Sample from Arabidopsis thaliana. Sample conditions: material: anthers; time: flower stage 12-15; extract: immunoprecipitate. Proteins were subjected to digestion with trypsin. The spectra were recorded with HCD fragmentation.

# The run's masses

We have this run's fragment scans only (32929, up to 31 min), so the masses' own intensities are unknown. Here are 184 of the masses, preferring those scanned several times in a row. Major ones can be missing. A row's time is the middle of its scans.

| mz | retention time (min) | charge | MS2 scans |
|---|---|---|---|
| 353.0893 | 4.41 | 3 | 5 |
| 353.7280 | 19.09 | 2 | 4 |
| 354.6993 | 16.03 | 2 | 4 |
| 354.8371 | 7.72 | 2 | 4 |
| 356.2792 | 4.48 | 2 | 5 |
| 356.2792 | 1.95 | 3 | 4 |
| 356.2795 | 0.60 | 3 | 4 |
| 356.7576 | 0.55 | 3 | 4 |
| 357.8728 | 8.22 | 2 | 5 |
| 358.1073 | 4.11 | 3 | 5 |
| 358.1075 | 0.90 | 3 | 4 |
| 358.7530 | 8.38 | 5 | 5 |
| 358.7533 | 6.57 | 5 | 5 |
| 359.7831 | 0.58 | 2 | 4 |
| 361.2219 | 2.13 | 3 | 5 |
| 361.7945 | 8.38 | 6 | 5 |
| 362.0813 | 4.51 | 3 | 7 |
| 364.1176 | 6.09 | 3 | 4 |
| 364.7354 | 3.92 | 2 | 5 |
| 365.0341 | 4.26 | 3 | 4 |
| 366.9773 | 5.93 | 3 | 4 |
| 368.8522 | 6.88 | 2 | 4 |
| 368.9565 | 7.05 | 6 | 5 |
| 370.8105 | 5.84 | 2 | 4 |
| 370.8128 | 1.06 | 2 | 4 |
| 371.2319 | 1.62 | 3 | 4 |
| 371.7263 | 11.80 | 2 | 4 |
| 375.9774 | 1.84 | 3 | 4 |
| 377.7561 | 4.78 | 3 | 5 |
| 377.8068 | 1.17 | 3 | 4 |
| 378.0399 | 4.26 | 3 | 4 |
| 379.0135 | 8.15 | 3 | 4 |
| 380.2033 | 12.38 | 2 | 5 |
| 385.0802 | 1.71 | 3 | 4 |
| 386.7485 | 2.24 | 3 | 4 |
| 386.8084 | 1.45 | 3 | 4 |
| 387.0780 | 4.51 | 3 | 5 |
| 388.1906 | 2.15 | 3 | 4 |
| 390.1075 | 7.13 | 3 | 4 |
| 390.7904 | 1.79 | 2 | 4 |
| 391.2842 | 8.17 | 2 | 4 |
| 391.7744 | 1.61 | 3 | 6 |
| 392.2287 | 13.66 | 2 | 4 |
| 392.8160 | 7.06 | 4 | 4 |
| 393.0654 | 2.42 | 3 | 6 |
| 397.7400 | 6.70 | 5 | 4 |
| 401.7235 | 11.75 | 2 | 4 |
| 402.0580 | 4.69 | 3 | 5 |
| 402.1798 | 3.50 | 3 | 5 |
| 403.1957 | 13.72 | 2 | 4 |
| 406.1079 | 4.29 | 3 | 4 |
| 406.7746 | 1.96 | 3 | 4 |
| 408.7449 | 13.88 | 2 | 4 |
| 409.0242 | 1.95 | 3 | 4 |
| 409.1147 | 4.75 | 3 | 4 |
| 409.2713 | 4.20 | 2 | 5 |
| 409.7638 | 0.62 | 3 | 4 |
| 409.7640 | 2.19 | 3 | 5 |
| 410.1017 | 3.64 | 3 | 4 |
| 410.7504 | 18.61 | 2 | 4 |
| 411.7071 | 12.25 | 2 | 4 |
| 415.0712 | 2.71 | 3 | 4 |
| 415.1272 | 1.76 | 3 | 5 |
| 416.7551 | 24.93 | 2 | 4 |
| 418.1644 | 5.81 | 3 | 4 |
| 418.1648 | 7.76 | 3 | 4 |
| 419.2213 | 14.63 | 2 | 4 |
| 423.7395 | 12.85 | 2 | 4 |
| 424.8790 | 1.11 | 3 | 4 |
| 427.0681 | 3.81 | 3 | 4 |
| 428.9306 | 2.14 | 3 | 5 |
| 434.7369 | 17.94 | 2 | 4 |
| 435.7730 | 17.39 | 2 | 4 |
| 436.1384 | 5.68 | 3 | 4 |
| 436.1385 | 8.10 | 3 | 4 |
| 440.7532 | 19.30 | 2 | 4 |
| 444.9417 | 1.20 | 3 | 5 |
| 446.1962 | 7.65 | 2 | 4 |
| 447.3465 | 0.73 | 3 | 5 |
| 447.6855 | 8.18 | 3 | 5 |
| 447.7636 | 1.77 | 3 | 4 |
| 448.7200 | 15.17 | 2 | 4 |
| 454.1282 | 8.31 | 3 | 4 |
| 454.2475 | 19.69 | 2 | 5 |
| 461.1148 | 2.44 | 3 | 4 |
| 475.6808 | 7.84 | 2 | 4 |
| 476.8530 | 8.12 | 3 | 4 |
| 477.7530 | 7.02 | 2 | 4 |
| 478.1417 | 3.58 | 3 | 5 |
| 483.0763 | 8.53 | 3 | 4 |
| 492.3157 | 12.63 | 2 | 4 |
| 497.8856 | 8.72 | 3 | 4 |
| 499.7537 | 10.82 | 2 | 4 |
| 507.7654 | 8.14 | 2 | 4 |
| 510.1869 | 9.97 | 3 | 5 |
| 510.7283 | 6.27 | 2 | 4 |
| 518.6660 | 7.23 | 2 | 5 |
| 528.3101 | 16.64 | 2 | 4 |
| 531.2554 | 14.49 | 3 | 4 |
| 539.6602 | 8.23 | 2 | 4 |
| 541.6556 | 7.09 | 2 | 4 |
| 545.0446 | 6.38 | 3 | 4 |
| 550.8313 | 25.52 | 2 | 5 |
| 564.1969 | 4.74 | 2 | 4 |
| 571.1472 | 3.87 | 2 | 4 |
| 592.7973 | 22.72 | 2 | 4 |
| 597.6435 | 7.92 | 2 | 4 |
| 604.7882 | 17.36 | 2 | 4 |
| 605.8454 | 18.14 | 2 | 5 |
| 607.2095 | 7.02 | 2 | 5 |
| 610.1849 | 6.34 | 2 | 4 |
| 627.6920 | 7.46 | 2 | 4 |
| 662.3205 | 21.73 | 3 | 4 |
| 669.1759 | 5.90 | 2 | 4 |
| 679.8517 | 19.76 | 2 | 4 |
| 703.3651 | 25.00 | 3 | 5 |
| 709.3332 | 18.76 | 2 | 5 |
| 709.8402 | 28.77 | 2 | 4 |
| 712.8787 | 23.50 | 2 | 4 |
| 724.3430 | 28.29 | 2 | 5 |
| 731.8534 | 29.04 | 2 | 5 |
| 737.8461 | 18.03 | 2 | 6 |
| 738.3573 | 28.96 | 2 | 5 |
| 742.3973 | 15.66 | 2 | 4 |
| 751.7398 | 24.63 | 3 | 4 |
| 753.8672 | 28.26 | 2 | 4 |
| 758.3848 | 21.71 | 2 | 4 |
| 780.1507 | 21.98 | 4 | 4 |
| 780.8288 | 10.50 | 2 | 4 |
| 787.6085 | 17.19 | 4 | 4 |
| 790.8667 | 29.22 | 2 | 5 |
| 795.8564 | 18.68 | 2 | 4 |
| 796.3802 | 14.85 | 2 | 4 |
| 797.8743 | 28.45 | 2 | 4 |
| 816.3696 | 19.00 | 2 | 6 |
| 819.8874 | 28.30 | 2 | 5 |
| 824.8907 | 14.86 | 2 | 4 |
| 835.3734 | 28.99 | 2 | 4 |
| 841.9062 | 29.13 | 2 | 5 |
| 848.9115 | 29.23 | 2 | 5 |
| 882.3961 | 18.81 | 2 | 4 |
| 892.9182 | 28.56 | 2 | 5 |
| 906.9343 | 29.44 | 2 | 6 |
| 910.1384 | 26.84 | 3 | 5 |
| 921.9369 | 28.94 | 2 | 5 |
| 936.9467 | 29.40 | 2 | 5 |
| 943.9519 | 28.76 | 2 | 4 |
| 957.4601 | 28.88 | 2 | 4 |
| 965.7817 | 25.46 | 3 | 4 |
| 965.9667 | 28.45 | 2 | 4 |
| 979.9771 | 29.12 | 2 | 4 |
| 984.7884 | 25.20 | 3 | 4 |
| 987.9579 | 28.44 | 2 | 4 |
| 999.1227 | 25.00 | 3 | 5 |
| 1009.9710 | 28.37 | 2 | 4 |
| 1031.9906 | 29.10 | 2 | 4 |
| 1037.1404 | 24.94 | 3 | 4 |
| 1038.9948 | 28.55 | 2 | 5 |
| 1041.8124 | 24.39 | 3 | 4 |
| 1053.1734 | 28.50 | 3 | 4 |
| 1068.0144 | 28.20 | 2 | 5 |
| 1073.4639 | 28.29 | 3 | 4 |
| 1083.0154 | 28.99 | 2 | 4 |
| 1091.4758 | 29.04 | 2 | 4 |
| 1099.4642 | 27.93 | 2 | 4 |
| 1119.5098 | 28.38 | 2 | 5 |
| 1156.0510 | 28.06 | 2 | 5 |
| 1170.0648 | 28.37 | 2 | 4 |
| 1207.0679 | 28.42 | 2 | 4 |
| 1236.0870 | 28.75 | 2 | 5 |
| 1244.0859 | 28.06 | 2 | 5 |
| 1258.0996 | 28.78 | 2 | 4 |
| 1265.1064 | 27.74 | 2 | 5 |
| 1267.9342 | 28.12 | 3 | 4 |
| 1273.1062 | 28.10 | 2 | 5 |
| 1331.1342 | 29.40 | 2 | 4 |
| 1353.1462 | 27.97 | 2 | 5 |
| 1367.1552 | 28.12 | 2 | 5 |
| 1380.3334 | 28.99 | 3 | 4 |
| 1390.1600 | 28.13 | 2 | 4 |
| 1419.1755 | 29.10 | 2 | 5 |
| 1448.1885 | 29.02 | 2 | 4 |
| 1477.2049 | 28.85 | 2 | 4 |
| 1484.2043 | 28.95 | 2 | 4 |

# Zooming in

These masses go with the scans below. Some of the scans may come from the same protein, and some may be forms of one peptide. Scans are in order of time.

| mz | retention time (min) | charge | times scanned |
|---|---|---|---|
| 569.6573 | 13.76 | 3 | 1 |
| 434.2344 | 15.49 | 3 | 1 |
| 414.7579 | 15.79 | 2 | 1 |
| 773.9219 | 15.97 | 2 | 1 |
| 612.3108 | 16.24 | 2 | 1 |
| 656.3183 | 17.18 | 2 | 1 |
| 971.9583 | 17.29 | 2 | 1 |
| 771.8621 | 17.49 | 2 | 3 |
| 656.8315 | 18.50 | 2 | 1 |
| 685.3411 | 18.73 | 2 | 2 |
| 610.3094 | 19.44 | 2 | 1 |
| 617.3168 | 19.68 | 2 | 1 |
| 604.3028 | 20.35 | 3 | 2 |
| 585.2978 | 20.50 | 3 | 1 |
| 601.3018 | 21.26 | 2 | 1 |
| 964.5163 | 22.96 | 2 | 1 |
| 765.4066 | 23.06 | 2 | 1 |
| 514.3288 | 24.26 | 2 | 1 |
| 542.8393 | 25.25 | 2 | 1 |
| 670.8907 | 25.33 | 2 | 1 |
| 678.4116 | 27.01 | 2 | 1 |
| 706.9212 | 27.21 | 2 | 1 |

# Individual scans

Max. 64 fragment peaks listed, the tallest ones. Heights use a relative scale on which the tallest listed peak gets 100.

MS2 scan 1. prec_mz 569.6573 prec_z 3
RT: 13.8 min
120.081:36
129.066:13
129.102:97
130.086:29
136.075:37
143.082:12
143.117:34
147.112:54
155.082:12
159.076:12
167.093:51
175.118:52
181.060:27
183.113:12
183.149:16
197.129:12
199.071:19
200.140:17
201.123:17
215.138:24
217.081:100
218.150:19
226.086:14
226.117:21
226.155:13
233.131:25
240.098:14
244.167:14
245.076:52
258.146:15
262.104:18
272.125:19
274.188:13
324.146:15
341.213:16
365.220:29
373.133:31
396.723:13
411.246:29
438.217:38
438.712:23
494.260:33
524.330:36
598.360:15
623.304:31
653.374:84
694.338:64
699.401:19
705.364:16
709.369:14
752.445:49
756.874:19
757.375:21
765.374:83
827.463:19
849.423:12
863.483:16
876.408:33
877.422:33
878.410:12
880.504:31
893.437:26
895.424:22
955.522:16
Identified fragments: 175.118 -> y1 +R | 274.188 -> y2 +V | 411.246 -> y3 +H | 524.330 -> y4 +I | 653.374 -> y5 +E | 752.445 -> y6 +V | 880.504 -> y7 +Q | 226.155 -> b2 +KP | 598.360 -> b6 | 699.401 -> b7 +T | 827.463 -> b8 +Q | 955.522 -> b9 +Q | 863.483 -> y7-NH3
Top candidate: KPLTGTTQQVEIHVR
Estimated confidence: 0.99
Lower-ranked matches: none found
Apparently also in the isolation window: DEQAAEEFAK (2+, m/z 569.25): 147.112 -> y1 | 218.150 -> y2 | 245.076 -> b2 | 365.220 -> y3 | 494.260 -> y4 | 623.304 -> y5 | 694.338 -> y6 | 765.374 -> y7 | 893.437 -> y8

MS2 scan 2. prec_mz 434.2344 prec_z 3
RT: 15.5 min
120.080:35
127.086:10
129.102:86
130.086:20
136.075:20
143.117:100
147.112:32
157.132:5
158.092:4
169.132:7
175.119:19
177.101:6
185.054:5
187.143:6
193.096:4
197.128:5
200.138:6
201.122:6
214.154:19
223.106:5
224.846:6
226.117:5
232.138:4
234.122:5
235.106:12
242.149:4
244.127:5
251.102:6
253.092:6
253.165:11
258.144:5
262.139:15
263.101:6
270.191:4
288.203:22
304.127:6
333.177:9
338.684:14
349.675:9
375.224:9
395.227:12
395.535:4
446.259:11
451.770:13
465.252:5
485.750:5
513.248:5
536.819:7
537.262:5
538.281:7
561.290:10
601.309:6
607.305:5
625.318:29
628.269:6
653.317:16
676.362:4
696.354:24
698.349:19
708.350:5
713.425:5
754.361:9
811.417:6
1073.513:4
Identified fragments: 147.112 -> y1 +K | 333.177 -> y3 +GE | 446.259 -> y4 +I | 561.290 -> y5 +D | 698.349 -> y6 +H | 349.675 -> y6++ | 811.417 -> y7 +I | 1073.513 -> y9 +DF | 537.262 -> y9++ | 601.309 -> y10++ +K | 129.102 -> y1-H2O | 130.086 -> y1-NH3 | 258.144 -> y2-H2O | 120.080 -> imm F
Top candidate: VKDFIHDIGEK
Estimated confidence: 0.99
Lower-ranked matches: none found

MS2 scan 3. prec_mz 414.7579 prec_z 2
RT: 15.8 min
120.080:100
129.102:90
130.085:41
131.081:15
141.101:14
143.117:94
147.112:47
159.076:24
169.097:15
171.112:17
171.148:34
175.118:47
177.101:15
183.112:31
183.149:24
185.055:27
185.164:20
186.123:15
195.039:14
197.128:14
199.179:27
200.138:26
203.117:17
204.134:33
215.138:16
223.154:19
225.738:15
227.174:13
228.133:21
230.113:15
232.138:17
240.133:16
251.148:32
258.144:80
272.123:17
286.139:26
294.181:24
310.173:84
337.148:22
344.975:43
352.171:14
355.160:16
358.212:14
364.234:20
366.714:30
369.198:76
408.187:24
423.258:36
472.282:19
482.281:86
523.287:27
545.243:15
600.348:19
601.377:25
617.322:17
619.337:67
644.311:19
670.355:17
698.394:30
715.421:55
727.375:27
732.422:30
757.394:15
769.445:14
Identified fragments: no ion series assigned
Top candidate: unidentified

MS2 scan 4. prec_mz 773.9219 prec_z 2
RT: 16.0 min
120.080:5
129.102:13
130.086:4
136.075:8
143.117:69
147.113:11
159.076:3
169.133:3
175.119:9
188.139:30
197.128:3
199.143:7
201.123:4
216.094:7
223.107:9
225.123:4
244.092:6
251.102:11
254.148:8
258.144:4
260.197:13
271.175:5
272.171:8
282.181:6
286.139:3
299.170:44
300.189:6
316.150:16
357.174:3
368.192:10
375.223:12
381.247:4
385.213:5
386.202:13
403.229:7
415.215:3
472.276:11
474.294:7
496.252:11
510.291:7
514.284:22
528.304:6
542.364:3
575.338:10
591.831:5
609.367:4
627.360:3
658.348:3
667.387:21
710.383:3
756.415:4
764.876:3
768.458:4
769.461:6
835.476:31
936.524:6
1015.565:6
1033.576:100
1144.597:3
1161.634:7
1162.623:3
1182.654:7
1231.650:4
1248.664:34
Identified fragments: 175.119 -> y1 +R | 272.171 -> y2 +P | 667.387 -> y6 | 835.476 -> y8 +PA | 936.524 -> y9 +T | 1033.576 -> y10 +P | 1161.634 -> y11 +Q | 1248.664 -> y12 +S | 299.170 -> b2 +[Carbamidomethyl]-LQ | 386.202 -> b3 +S | 1015.565 -> y10-H2O | 1231.650 -> y12-NH3 | 368.192 -> b3-H2O | 496.252 -> b4-H2O | 143.117 -> a1 | 271.175 -> a2
Top candidate: [Carbamidomethyl]-LQSQPTPAPGQLPR
Estimated confidence: 0.70
Lower-ranked matches: something else (0.30)

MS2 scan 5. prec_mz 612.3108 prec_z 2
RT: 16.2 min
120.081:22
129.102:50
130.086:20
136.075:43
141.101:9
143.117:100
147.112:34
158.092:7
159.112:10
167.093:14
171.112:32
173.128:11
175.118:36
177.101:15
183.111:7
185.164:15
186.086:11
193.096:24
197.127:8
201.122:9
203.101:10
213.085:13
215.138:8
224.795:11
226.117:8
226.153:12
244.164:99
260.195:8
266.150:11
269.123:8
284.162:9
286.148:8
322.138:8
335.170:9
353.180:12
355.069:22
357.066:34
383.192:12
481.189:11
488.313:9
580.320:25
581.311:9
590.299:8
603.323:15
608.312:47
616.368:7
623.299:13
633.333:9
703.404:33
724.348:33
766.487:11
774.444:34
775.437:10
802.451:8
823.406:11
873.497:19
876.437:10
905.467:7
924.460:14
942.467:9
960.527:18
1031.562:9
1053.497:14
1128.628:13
Identified fragments: 147.112 -> y1 +K | 244.164 -> y2 +P | 623.299 -> y5 +TYD | 724.348 -> y6 +T | 823.406 -> y7 +V | 924.460 -> y8 +T | 1053.497 -> y9 +E | 171.112 -> b2 +GI | 129.102 -> y1-H2O | 130.086 -> y1-NH3 | 226.153 -> y2-H2O | 383.192 -> b4-H2O | 143.117 -> a2 | 481.189 -> internal-TTYD | 136.075 -> imm Y
Top candidate: GIETVTTYDPK
Estimated confidence: 0.99
Lower-ranked matches: none found

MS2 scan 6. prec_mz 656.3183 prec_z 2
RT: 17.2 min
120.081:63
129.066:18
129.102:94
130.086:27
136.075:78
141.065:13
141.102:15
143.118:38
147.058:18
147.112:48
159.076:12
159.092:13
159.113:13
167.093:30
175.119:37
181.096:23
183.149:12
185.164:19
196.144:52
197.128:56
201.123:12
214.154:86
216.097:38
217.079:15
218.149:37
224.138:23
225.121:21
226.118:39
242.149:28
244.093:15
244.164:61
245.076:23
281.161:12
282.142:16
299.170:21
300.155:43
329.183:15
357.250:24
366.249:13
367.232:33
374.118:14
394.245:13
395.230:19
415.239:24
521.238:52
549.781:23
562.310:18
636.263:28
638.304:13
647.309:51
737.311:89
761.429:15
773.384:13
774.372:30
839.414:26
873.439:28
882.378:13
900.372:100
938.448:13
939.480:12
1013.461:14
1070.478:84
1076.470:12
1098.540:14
Identified fragments: 147.112 -> y1 +K | 218.149 -> y2 +A | 521.238 -> y4 +C[Propionamide]E | 636.263 -> y5 +D | 737.311 -> y6 +T | 900.372 -> y7 +Y | 1013.461 -> y8 +L | 1070.478 -> y9 +G | 242.149 -> b2 +QL | 299.170 -> b3 +G | 129.102 -> y1-H2O | 130.086 -> y1-NH3 | 201.123 -> y2-NH3 | 329.183 -> y3-H2O | 224.138 -> b2-H2O | 225.121 -> b2-NH3 | 281.161 -> b3-H2O | 282.142 -> b3-NH3 | 394.245 -> b4-H2O | 395.230 -> b4-NH3 | 773.384 -> b7-H2O | 1076.470 -> b9-H2O | 214.154 -> a2 | 647.309 -> p-H2O++ | 136.075 -> imm Y
Top candidate: QLGLYTDC[Propionamide]EAK
Estimated confidence: 0.75
Lower-ranked matches: something else (0.25)

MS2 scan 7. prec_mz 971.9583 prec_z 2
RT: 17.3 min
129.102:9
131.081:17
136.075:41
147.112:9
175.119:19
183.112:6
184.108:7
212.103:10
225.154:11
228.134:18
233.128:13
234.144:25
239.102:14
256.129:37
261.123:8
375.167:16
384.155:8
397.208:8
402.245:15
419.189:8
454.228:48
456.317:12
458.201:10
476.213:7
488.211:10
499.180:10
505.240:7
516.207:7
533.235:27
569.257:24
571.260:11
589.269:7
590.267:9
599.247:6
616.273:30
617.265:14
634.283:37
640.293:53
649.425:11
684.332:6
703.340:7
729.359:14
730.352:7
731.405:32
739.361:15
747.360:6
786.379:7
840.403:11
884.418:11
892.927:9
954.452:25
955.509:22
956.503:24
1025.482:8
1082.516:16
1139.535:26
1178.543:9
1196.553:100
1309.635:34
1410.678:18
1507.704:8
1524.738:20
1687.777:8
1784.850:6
Identified fragments: 147.112 -> y1 +K | 234.144 -> y2 +S | 397.208 -> y3 +Y | 454.228 -> y4 +G | 569.257 -> y5 +D | 640.293 -> y6 +A | 739.361 -> y7 +V | 840.403 -> y8 +T | 954.452 -> y9 +N | 1025.482 -> y10 +A | 1082.516 -> y11 +G | 1139.535 -> y12 +G | 1196.553 -> y13 +G | 1309.635 -> y14 +L | 1410.678 -> y15 +T | 1524.738 -> y16 +N | 1687.777 -> y17 +Y | 1784.850 -> y18 +P | 892.927 -> y18++ | 256.129 -> b2 +[Carbamidomethyl]-TP | 419.189 -> b3 +Y | 533.235 -> b4 +N | 634.283 -> b5 +T | 747.360 -> b6 +L | 129.102 -> y1-H2O | 1178.543 -> y13-H2O | 590.267 -> y13-NH3++ | 1507.704 -> y16-NH3 | 884.418 -> y18-NH3++ | 516.207 -> b4-NH3 | 616.273 -> b5-H2O | 617.265 -> b5-NH3 | 729.359 -> b6-H2O | 786.379 -> b7-H2O | 131.081 -> a1 | 228.134 -> a2 | 505.240 -> a4 | 233.128 -> internal-PY-CO | 261.123 -> internal-PY | 375.167 -> internal-PYN | 476.213 -> internal-PYNT | 136.075 -> imm Y
Top candidate: [Carbamidomethyl]-TPYNTLGGGANTVADGYSK
Estimated confidence: 0.55
Lower-ranked matches: something else (0.45)

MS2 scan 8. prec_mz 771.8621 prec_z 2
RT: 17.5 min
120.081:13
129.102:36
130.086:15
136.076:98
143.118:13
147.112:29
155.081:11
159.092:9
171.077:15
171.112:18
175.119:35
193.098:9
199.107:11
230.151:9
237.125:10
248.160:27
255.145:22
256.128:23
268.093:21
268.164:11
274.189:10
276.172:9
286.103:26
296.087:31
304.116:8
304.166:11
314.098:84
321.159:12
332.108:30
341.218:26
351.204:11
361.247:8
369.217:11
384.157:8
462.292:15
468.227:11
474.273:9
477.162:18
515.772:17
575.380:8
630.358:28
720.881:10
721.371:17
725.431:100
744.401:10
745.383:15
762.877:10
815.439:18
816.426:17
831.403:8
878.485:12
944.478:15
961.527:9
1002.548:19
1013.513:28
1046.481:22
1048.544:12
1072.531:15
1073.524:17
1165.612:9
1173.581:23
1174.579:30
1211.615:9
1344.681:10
Identified fragments: 175.119 -> y1 +R | 274.189 -> y2 +V | 831.403 -> y7 | 1046.481 -> y9 +SQ | 384.157 -> b3 +YGY | 193.098 -> a2 | 136.076 -> imm Y
Top candidate: YGYLSQD[Carbamidomethyl]NVGDVR
Estimated confidence: 0.20
Lower-ranked matches: YGYLSQDNVGD[Carbamidomethyl]VR (0.15); something else (0.65)

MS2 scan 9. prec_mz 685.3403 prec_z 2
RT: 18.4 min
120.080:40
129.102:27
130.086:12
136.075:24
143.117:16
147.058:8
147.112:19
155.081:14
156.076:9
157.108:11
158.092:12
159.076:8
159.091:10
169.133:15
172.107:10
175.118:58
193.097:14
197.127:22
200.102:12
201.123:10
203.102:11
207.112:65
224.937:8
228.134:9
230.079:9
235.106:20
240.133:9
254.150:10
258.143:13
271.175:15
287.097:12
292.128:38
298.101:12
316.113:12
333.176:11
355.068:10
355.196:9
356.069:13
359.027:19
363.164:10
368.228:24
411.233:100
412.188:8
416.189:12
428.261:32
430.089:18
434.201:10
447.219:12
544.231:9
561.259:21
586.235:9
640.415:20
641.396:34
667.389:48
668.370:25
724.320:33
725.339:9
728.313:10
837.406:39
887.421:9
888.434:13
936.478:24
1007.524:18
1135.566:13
Identified fragments: 147.112 -> y1 +K | 333.176 -> y2 +E[Carbamidomethyl] | 447.219 -> y3 +N | 561.259 -> y4 +N | 724.320 -> y5 +Y | 837.406 -> y6 +I | 936.478 -> y7 +V | 1135.566 -> y10 +GAA | 235.106 -> b2 +SF | 292.128 -> b3 +G | 363.164 -> b4 +A | 434.201 -> b5 +A | 129.102 -> y1-H2O | 130.086 -> y1-NH3 | 544.231 -> y4-NH3 | 416.189 -> b5-H2O | 207.112 -> a2 | 200.102 -> internal-GAA | 120.080 -> imm F | 136.075 -> imm Y
Top candidate: SFGAAVIYNNE[Carbamidomethyl]K
Estimated confidence: 0.90
Lower-ranked matches: none found

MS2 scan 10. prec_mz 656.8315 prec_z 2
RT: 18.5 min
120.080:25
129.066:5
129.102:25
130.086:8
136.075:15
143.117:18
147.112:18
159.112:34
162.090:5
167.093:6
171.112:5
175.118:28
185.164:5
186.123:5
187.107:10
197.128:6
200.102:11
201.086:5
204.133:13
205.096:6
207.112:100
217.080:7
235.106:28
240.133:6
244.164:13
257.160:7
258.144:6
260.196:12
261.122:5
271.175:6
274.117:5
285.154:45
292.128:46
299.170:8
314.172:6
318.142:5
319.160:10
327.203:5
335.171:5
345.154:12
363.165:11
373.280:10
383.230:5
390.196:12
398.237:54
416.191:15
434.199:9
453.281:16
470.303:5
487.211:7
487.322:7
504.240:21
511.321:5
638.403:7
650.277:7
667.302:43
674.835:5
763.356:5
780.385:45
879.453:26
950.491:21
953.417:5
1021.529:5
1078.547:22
Relative to scan 9, the neutral mass is about 57.02 Da lighter. Shared peaks include scan 9's b2, b3, b4, b5 and y1. Moved by the same mass: scan 9's y3 to 390.196, y4 to 504.240, y5 to 667.302, y6 to 780.385, y7 to 879.453.
Identified fragments: 147.112 -> y1 +K | 390.196 -> y3 +NE | 504.240 -> y4 +N | 667.302 -> y5 +Y | 780.385 -> y6 +I | 879.453 -> y7 +V | 950.491 -> y8 +A | 1021.529 -> y9 +A | 1078.547 -> y10 +G | 235.106 -> b2 +SF | 292.128 -> b3 +G | 363.165 -> b4 +A | 434.199 -> b5 +A | 129.102 -> y1-H2O | 130.086 -> y1-NH3 | 258.144 -> y2-H2O | 487.211 -> y4-NH3 | 650.277 -> y5-NH3 | 763.356 -> y6-NH3 | 274.117 -> b3-H2O | 345.154 -> b4-H2O | 416.191 -> b5-H2O | 207.112 -> a2 | 335.171 -> a4 | 129.066 -> internal-GA | 143.117 -> internal-AV-CO | 171.112 -> internal-AV | 200.102 -> internal-GAA | 205.096 -> internal-FG | 299.170 -> internal-GAAV | 120.080 -> imm F | 136.075 -> imm Y
Top candidate: SFGAAVIYNNEK
Estimated confidence: 0.99
Lower-ranked matches: none found

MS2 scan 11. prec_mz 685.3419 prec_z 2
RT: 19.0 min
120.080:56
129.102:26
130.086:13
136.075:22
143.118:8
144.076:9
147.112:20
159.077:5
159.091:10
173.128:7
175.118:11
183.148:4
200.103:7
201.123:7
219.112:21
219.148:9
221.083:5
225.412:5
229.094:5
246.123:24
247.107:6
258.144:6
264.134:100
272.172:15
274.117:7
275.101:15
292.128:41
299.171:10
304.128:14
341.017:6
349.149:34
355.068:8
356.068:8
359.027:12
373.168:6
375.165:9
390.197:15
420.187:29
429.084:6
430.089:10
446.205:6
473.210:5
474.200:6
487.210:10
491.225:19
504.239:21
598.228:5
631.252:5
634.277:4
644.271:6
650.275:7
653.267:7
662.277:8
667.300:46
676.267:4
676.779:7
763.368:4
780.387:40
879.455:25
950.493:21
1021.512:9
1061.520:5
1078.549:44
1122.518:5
Identified fragments: 147.112 -> y1 +K | 390.197 -> y3 +NE | 504.239 -> y4 +N | 667.300 -> y5 +Y | 780.387 -> y6 +I | 879.455 -> y7 +V | 950.493 -> y8 +A | 1078.549 -> y10 +GA | 292.128 -> b2 +[Carbamidomethyl]-SF | 349.149 -> b3 +G | 420.187 -> b4 +A | 491.225 -> b5 +A | 129.102 -> y1-H2O | 130.086 -> y1-NH3 | 258.144 -> y2-H2O | 373.168 -> y3-NH3 | 487.210 -> y4-NH3 | 650.275 -> y5-NH3 | 1061.520 -> y10-NH3 | 274.117 -> b2-H2O | 473.210 -> b5-H2O | 264.134 -> a2 | 200.103 -> internal-GAA | 229.094 -> internal-NN | 299.171 -> internal-GAAV | 120.080 -> imm F | 136.075 -> imm Y
Top candidate: [Carbamidomethyl]-SFGAAVIYNNEK
Estimated confidence: 0.45
Lower-ranked matches: something else (0.55)

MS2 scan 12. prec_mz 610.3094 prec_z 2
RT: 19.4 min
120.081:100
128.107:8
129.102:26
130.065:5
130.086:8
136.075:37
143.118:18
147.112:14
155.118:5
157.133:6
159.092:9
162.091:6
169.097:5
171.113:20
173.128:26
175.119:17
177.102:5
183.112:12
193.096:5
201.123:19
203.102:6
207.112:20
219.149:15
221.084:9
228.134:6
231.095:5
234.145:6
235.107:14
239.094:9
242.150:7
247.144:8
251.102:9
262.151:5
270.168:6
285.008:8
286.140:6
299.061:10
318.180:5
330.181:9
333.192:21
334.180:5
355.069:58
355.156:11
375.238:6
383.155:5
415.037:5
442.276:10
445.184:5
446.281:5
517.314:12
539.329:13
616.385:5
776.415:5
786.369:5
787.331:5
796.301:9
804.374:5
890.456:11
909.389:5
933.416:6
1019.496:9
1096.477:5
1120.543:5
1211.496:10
Identified fragments: 147.112 -> y1 +K | 333.192 -> y2 +W | 446.281 -> y3 +I | 517.314 -> y4 +A | 616.385 -> y5 +V | 776.415 -> y6 +C[Carbamidomethyl] | 890.456 -> y7 +N | 1019.496 -> y8 +E | 1120.543 -> y9 +T | 201.123 -> b2 +VT | 129.102 -> y1-H2O | 130.086 -> y1-NH3 | 183.112 -> b2-H2O | 173.128 -> a2 | 445.184 -> internal-NC[Carbamidomethyl]VA | 159.092 -> imm W
Top candidate: VTENC[Carbamidomethyl]VAIWK
Estimated confidence: 0.99
Lower-ranked matches: none found

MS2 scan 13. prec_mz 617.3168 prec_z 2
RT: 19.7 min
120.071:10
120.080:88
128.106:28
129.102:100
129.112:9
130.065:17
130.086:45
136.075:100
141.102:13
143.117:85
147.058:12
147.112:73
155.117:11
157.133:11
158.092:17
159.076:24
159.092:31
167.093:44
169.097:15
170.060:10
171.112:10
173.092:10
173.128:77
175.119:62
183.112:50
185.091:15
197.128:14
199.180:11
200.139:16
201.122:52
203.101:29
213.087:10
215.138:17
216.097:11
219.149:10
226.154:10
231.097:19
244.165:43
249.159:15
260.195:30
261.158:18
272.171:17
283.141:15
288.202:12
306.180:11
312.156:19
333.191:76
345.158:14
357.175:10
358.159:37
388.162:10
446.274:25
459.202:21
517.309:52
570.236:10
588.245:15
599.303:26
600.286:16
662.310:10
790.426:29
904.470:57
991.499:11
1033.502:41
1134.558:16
Compared with scan 12, this peptide measures about 14.01 Da heavier. The peaks in common include scan 12's b2, y1, y2, y3 and y4. Shifted by that mass: scan 12's y6 to 790.426, y7 to 904.470, y8 to 1033.502, y9 to 1134.558.
Identified fragments: 147.112 -> y1 +K | 333.191 -> y2 +W | 446.274 -> y3 +I | 517.309 -> y4 +A | 790.426 -> y6 +C[Propionamide]V | 904.470 -> y7 +N | 1033.502 -> y8 +E | 1134.558 -> y9 +T | 201.122 -> b2 +VT | 129.102 -> y1-H2O | 130.086 -> y1-NH3 | 183.112 -> b2-H2O | 312.156 -> b3-H2O | 173.128 -> a2 | 345.158 -> internal-C[Propionamide]VA | 388.162 -> internal-NC[Propionamide]V | 459.202 -> internal-NC[Propionamide]VA | 159.092 -> imm W
Top candidate: VTENC[Propionamide]VAIWK
Estimated confidence: 0.75
Lower-ranked matches: something else (0.25)

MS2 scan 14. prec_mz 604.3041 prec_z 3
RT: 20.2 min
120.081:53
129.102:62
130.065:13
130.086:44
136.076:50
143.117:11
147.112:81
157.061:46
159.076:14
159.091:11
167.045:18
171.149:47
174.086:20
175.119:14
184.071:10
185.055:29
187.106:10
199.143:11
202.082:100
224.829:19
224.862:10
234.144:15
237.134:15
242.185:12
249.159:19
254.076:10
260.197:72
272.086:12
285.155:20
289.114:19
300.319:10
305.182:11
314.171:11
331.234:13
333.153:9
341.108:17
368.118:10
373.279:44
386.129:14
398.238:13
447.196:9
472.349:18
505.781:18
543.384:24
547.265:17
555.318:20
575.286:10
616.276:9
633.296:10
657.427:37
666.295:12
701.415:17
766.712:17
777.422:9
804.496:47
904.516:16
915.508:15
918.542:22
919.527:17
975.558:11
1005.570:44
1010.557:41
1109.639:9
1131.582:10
Identified fragments: 147.112 -> y1 +K | 260.197 -> y2 +I | 331.234 -> y3 +A | 701.415 -> y6 +EQI | 915.508 -> y8 +DV | 237.134 -> b2 +VH | 666.295 -> b5 +GWE[Carbamidomethyl] | 129.102 -> y1-H2O | 130.086 -> y1-NH3 | 242.185 -> y2-H2O | 159.091 -> imm W
Top candidate: VHGWE[Carbamidomethyl]TEDVEQIAIK
Estimated confidence: 0.25
Lower-ranked matches: [Carbamidomethyl]-VHGWETEDVEQIAIK (0.05); something else (0.70)

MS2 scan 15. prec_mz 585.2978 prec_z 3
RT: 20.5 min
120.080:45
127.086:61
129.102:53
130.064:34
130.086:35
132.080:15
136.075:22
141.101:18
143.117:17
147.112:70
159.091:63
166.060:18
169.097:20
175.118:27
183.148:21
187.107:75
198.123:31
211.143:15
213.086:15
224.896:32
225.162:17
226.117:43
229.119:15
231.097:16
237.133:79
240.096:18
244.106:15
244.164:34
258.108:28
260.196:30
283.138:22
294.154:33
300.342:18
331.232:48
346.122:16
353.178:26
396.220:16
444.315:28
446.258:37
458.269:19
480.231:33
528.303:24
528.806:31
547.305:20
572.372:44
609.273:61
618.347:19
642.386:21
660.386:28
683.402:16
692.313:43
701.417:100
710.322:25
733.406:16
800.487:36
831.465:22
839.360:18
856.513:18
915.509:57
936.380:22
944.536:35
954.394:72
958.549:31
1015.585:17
Identified fragments: 147.112 -> y1 +K | 260.196 -> y2 +I | 331.232 -> y3 +A | 444.315 -> y4 +I | 572.372 -> y5 +Q | 701.417 -> y6 +E | 800.487 -> y7 +V | 915.509 -> y8 +D | 237.133 -> b2 +VH | 294.154 -> b3 +G | 480.231 -> b4 +W | 609.273 -> b5 +E | 710.322 -> b6 +T | 839.360 -> b7 +E | 954.394 -> b8 +D | 129.102 -> y1-H2O | 130.086 -> y1-NH3 | 683.402 -> y6-H2O | 692.313 -> b6-H2O | 936.380 -> b8-H2O | 213.086 -> internal-ET-H2O | 229.119 -> internal-VE | 231.097 -> internal-ET | 240.096 -> internal-EQ-H2O | 244.106 -> internal-GW | 258.108 -> internal-EQ | 346.122 -> internal-TED | 159.091 -> imm W
Top candidate: VHGWETEDVEQIAIK
Estimated confidence: 0.99
Lower-ranked matches: none found

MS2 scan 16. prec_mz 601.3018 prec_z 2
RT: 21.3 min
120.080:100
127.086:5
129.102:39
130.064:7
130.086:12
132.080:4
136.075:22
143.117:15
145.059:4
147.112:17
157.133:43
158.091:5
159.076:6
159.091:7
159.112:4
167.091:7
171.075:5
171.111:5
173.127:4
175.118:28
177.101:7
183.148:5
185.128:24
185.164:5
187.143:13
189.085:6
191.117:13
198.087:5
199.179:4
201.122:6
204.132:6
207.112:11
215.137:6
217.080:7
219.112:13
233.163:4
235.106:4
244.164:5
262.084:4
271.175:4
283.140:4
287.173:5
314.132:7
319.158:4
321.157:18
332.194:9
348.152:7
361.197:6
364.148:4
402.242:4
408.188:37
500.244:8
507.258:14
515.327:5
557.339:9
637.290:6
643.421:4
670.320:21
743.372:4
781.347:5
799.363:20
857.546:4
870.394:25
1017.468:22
Identified fragments: 147.112 -> y1 +K | 321.157 -> y2 +C[Propionamide] | 408.188 -> y3 +S | 507.258 -> y4 +V | 670.320 -> y5 +Y | 799.363 -> y6 +E | 870.394 -> y7 +A | 1017.468 -> y8 +F | 185.128 -> b2 +AL | 332.194 -> b3 +F | 129.102 -> y1-H2O | 130.086 -> y1-NH3 | 781.347 -> y6-H2O | 157.133 -> a2 | 191.117 -> internal-FA-CO | 219.112 -> internal-FA | 262.084 -> internal-SC[Propionamide] | 348.152 -> internal-FAE | 364.148 -> internal-AEY | 120.080 -> imm F | 136.075 -> imm Y
Top candidate: ALFAEYVSC[Propionamide]K
Estimated confidence: 0.90
Lower-ranked matches: none found

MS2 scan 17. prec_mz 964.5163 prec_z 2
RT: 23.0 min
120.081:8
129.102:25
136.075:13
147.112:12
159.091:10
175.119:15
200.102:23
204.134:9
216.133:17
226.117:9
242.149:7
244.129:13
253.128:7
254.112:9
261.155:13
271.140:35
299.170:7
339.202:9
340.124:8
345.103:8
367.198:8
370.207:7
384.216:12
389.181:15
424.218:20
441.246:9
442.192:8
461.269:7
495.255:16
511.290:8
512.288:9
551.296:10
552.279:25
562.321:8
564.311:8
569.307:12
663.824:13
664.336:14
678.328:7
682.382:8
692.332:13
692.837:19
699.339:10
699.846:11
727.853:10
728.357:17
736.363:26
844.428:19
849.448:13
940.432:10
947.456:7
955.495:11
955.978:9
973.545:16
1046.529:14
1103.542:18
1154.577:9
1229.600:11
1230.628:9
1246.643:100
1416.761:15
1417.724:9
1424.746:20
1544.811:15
Identified fragments: 147.112 -> y1 +K | 261.155 -> y2 +N | 461.269 -> y4 +TV | 562.321 -> y5 +T | 736.363 -> y6 +C[Propionamide] | 849.448 -> y7 +I | 1246.643 -> y11 | 1416.761 -> y13 +GI | 1544.811 -> y15 +GA | 200.102 -> b2 +QA | 271.140 -> b3 +A | 441.246 -> b5 +LG | 512.288 -> b6 +A | 569.307 -> b7 +G | 682.382 -> b8 +I | 129.102 -> y1-H2O | 244.129 -> y2-NH3 | 1229.600 -> y11-NH3 | 253.128 -> b3-H2O | 254.112 -> b3-NH3 | 367.198 -> b4-NH3 | 424.218 -> b5-NH3 | 495.255 -> b6-NH3 | 551.296 -> b7-H2O | 552.279 -> b7-NH3 | 955.495 -> p-H2O++ | 242.149 -> internal-ALG | 299.170 -> internal-LGAG | 339.202 -> internal-AGIP | 511.290 -> internal-PNSVI
Top candidate: QAALGAGIPNSVIC[Propionamide]TTVNK
Estimated confidence: 0.90
Lower-ranked matches: none found

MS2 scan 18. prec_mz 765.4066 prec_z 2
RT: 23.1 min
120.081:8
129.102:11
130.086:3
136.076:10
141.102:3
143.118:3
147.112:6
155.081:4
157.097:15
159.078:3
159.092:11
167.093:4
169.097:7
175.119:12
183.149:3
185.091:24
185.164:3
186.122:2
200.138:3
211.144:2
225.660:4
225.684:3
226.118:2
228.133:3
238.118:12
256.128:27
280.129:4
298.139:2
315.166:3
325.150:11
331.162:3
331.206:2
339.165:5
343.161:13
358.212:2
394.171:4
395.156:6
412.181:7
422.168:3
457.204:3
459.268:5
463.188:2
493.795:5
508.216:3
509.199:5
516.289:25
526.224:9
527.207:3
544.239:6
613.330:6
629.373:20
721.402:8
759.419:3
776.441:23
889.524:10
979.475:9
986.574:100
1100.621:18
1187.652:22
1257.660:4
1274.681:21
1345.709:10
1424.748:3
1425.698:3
Identified fragments: 175.119 -> y1 +R | 331.206 -> y3 +GV | 459.268 -> y5 +GA | 516.289 -> y6 +G | 629.373 -> y7 +L | 776.441 -> y8 +F | 889.524 -> y9 +L | 986.574 -> y10 +P | 493.795 -> y10++ | 1100.621 -> y11 +N | 1187.652 -> y12 +S | 1274.681 -> y13 +S | 1345.709 -> y14 +A | 185.091 -> b2 +SP | 256.128 -> b3 +A | 343.161 -> b4 +S | 544.239 -> b6 +SN | 759.419 -> y8-NH3 | 1257.660 -> y13-NH3 | 1424.748 -> y15-H2O | 238.118 -> b3-H2O | 325.150 -> b4-H2O | 412.181 -> b5-H2O | 526.224 -> b6-H2O | 527.207 -> b6-NH3 | 157.097 -> a2 | 228.133 -> a3 | 315.166 -> a4 | 141.102 -> internal-PA-CO | 159.078 -> internal-AS | 169.097 -> internal-PA | 183.149 -> internal-PL-CO | 211.144 -> internal-PL | 358.212 -> internal-PLF | 457.204 -> internal-PASSN | 120.081 -> imm F
Top candidate: SPASSNPLFLGGAGVR
Estimated confidence: 0.99
Lower-ranked matches: none found

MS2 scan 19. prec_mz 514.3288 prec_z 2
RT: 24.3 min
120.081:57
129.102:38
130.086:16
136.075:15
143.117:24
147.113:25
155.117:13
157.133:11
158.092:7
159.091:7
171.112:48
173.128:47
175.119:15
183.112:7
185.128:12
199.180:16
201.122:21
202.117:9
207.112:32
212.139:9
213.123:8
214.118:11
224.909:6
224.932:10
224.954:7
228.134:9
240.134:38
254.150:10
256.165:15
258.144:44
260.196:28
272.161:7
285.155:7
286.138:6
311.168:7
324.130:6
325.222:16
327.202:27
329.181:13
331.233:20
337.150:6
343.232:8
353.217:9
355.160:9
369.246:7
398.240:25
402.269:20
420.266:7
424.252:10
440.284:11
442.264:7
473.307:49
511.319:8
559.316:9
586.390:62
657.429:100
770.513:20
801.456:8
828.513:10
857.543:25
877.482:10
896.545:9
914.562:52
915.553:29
Identified fragments: 147.113 -> y1 +K | 260.196 -> y2 +L | 331.233 -> y3 +A | 402.269 -> y4 +A | 473.307 -> y5 +A | 586.390 -> y6 +I | 657.429 -> y7 +A | 770.513 -> y8 +L | 857.543 -> y9 +S | 914.562 -> y10 +G | 171.112 -> b2 +LG | 258.144 -> b3 +S | 442.264 -> b5 +LA | 129.102 -> y1-H2O | 130.086 -> y1-NH3 | 420.266 -> y9-H2O++ | 896.545 -> y10-H2O | 240.134 -> b3-H2O | 353.217 -> b4-H2O | 424.252 -> b5-H2O | 143.117 -> a2 | 157.133 -> internal-LA-CO | 173.128 -> internal-SL-CO | 183.112 -> internal-SL-H2O | 185.128 -> internal-LA | 201.122 -> internal-SL | 214.118 -> internal-AAA | 254.150 -> internal-SLA-H2O | 256.165 -> internal-AIA | 272.161 -> internal-SLA | 327.202 -> internal-AIAA | 329.181 -> internal-GSLA | 369.246 -> internal-LAIA
Top candidate: LGSLAIAAALK
Estimated confidence: 0.99
Lower-ranked matches: none found

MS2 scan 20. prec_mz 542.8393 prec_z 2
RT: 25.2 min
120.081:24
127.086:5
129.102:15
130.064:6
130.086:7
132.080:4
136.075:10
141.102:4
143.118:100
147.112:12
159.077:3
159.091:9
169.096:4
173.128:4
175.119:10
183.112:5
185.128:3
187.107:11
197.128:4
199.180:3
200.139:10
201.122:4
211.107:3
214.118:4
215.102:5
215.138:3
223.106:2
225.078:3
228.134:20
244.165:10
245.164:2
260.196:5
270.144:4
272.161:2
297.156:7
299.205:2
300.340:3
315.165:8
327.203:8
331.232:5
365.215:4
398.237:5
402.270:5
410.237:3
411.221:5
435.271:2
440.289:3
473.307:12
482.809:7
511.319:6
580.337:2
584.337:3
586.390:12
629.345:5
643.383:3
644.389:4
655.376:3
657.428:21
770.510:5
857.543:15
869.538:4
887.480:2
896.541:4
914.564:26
Against scan 19, this peptide measures about 57.02 Da heavier. The peaks in common include scan 19's y3, y4, y5, y6, y7, y8, y9 and y10. Moved by the same mass: that scan's b2 to 228.134, b3 to 315.165.
Identified fragments: 147.112 -> y1 +K | 260.196 -> y2 +L | 331.232 -> y3 +A | 402.270 -> y4 +A | 473.307 -> y5 +A | 586.390 -> y6 +I | 657.428 -> y7 +A | 770.510 -> y8 +L | 857.543 -> y9 +S | 914.564 -> y10 +G | 228.134 -> b2 +[Carbamidomethyl]-LG | 315.165 -> b3 +S | 129.102 -> y1-H2O | 130.086 -> y1-NH3 | 297.156 -> b3-H2O | 410.237 -> b4-H2O | 143.118 -> a1 | 200.139 -> a2 | 173.128 -> internal-SL-CO | 183.112 -> internal-SL-H2O | 185.128 -> internal-LA | 201.122 -> internal-SL | 214.118 -> internal-AAA | 272.161 -> internal-SLA | 327.203 -> internal-AIAA
Top candidate: [Carbamidomethyl]-LGSLAIAAALK
Estimated confidence: 0.80
Lower-ranked matches: something else (0.20)

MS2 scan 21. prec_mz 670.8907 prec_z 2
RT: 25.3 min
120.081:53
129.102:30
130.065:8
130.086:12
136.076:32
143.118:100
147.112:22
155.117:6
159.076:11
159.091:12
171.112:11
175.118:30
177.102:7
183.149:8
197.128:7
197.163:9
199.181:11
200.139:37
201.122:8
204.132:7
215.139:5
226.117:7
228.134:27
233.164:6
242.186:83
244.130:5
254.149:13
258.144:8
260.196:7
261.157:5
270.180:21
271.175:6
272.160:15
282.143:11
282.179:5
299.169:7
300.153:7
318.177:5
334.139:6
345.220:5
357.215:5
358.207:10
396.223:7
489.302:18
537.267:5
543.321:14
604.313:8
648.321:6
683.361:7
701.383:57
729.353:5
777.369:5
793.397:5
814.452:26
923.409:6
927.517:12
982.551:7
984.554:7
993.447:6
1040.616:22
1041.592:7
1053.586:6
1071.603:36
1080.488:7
Identified fragments: 147.112 -> y1 +K | 260.196 -> y2 +L | 489.302 -> y5 +AGT | 701.383 -> y7 +PD | 1071.603 -> y11 | 171.112 -> b1 +[Carbamidomethyl]-L | 270.180 -> b2 +V | 357.215 -> b3 +S | 129.102 -> y1-H2O | 130.086 -> y1-NH3 | 683.361 -> y7-H2O | 1053.586 -> y11-H2O | 396.223 -> b4-H2O | 143.118 -> a1 | 242.186 -> a2 | 159.076 -> internal-GT | 197.128 -> internal-TL-H2O | 215.139 -> internal-TL | 226.117 -> internal-VSG-H2O | 244.130 -> internal-VSG | 254.149 -> internal-GTL-H2O | 258.144 -> internal-SGL | 272.160 -> internal-GTL
Top candidate: [Carbamidomethyl]-LVSGLIPDAGTLK
Estimated confidence: 0.85
Lower-ranked matches: something else (0.15)

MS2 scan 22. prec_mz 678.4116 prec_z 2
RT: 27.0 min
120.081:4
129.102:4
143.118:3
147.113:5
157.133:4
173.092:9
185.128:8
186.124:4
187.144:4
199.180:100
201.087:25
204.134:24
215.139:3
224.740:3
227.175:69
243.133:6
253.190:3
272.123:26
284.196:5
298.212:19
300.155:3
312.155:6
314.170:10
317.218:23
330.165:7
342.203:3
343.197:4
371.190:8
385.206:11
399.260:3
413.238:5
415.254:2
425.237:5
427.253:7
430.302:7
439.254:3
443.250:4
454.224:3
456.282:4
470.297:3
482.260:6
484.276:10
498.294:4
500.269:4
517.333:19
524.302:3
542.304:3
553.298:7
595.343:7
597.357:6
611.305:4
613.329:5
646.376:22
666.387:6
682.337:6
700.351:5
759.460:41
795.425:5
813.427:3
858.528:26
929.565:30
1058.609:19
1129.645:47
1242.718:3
Identified fragments: 147.113 -> y1 +K | 204.134 -> y2 +G | 317.218 -> y3 +I | 430.302 -> y4 +I | 517.333 -> y5 +S | 646.376 -> y6 +E | 759.460 -> y7 +L | 858.528 -> y8 +V | 929.565 -> y9 +A | 1058.609 -> y10 +E | 1129.645 -> y11 +A | 1242.718 -> y12 +L | 227.175 -> b2 +LL | 298.212 -> b3 +A | 427.253 -> b4 +E | 498.294 -> b5 +A | 597.357 -> b6 +V | 129.102 -> y1-H2O | 186.124 -> y2-H2O | 456.282 -> y9-H2O++ | 199.180 -> a2 | 399.260 -> a4 | 470.297 -> a5 | 157.133 -> internal-LA-CO | 173.092 -> internal-AE-CO | 185.128 -> internal-LA | 201.087 -> internal-AE | 215.139 -> internal-LE-CO | 243.133 -> internal-LE | 272.123 -> internal-AEA | 284.196 -> internal-AVL | 300.155 -> internal-EAV | 312.155 -> internal-LES-H2O | 314.170 -> internal-LAE | 330.165 -> internal-LES | 342.203 -> internal-VLE | 371.190 -> internal-AEAV | 385.206 -> internal-LAEA | 413.238 -> internal-EAVL | 443.250 -> internal-LESI
Top candidate: LLAEAVLESIIGK
Estimated confidence: 0.99
Lower-ranked matches: none found

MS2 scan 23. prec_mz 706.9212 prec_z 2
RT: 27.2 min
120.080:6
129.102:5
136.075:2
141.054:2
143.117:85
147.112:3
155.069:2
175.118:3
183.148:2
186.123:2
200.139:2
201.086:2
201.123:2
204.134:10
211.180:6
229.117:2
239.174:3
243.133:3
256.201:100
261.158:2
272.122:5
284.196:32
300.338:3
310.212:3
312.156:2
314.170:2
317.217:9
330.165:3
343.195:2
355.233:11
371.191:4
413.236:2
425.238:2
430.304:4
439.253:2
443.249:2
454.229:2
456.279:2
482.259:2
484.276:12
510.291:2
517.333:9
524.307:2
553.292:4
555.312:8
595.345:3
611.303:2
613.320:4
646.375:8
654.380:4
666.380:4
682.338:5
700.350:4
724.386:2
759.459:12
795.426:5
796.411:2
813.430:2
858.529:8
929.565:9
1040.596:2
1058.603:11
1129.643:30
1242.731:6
Against scan 22, the neutral mass is about 57.02 Da heavier. The peaks in common include scan 22's y5, y6, y7, y8, y9, y10, y11 and y12. Moved by the same mass: that scan's b2 to 284.196, b3 to 355.233, b4 to 484.276, b5 to 555.312, b6 to 654.380.
Identified fragments: 147.112 -> y1 +K | 204.134 -> y2 +G | 317.217 -> y3 +I | 430.304 -> y4 +I | 517.333 -> y5 +S | 646.375 -> y6 +E | 759.459 -> y7 +L | 858.529 -> y8 +V | 929.565 -> y9 +A | 1058.603 -> y10 +E | 1129.643 -> y11 +A | 1242.731 -> y12 +L | 284.196 -> b2 +[Carbamidomethyl]-LL | 355.233 -> b3 +A | 484.276 -> b4 +E | 555.312 -> b5 +A | 654.380 -> b6 +V | 129.102 -> y1-H2O | 186.123 -> y2-H2O | 456.279 -> y9-H2O++ | 1040.596 -> y10-H2O | 143.117 -> a1 | 256.201 -> a2 | 201.086 -> internal-AE | 201.123 -> internal-SI | 243.133 -> internal-LE | 272.122 -> internal-AEA | 312.156 -> internal-LES-H2O | 314.170 -> internal-LAE | 330.165 -> internal-LES | 371.191 -> internal-AEAV | 413.236 -> internal-EAVL | 443.249 -> internal-LESI
Top candidate: [Carbamidomethyl]-LLAEAVLESIIGK
Estimated confidence: 0.85
Lower-ranked matches: something else (0.15)

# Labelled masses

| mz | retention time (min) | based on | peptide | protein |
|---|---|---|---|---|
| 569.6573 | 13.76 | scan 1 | KPLTGTTQQVEIHVR | At4g26870 |
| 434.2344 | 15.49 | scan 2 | VKDFIHDIGEK | hypothetical protein (A0A7G2EKA0) |
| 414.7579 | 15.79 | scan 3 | unknown | - |
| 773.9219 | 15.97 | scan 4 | [Carbamidomethyl]-LQSQPTPAPGQLPR (uncertain) | BOU, if the peptide is right |
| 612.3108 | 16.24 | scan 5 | GIETVTTYDPK | ACX3 |
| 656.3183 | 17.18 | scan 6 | QLGLYTDC[Propionamide]EAK (uncertain) | CHI1, if the peptide is right |
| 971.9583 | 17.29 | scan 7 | [Carbamidomethyl]-TPYNTLGGGANTVADGYSK (uncertain) | PIP2-7, if the peptide is right |
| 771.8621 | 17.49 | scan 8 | YGYLSQD[Carbamidomethyl]NVGDVR (only a guess) | ACX3 (or a close relative), if the peptide is right |
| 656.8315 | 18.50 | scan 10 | SFGAAVIYNNEK | PIP2-7 (or a close relative) |
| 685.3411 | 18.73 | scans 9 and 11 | SFGAAVIYNNE[Carbamidomethyl]K | PIP2-7 (or a close relative) |
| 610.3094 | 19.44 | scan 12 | VTENC[Carbamidomethyl]VAIWK | CHI1 |
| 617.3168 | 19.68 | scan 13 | VTENC[Propionamide]VAIWK (uncertain) | CHI1, if the peptide is right |
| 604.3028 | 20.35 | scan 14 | VHGWE[Carbamidomethyl]TEDVEQIAIK (only a guess) | ADK2, if the peptide is right |
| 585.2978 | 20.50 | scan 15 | VHGWETEDVEQIAIK | ADK2 |
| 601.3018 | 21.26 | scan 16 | ALFAEYVSC[Propionamide]K | ACX3 (or a close relative) |
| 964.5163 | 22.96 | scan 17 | QAALGAGIPNSVIC[Propionamide]TTVNK | ACCT2 |
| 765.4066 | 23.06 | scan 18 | SPASSNPLFLGGAGVR | CHI1 |
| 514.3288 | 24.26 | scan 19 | LGSLAIAAALK | ACCT2 |
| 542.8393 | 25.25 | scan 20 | [Carbamidomethyl]-LGSLAIAAALK (uncertain) | ACCT2, if the peptide is right |
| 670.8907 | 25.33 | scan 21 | [Carbamidomethyl]-LVSGLIPDAGTLK | hypothetical protein (A0A7G2EKA0) |
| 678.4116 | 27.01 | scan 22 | LLAEAVLESIIGK | CHI1 |
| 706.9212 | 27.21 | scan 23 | [Carbamidomethyl]-LLAEAVLESIIGK | CHI1 |

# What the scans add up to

- Scans 2 and 21: 2 peptides of hypothetical protein (AT9943_LOCUS9383, A0A7G2EKA0). These scans cover residues 46-56 and 115-127 of its 335 residues.
- Scans 5 and 16: 2 peptides of Acyl-coenzyme A oxidase 3, peroxisomal (ACX3, P0CZ23). These scans cover residues 199-209 and 481-490 of its 675 residues. 1 of the peptides could also come from a close relative. Scan 8 may belong here too.
- Scans 12, 18, 22 and 23: 3 peptides of Chalcone--flavanone isomerase 1 (CHI1, P41088). These scans cover residues 32-47, 121-130 and 193-205 of its 246 residues. Scans 6 and 13 may belong here too.
- Scans 17 and 19: 2 peptides of Acetyl-CoA acetyltransferase 2 (ACCT2, Q8S4Y1). These scans cover residues 38-48 and 77-95 of its 403 residues. Scan 20 may belong here too.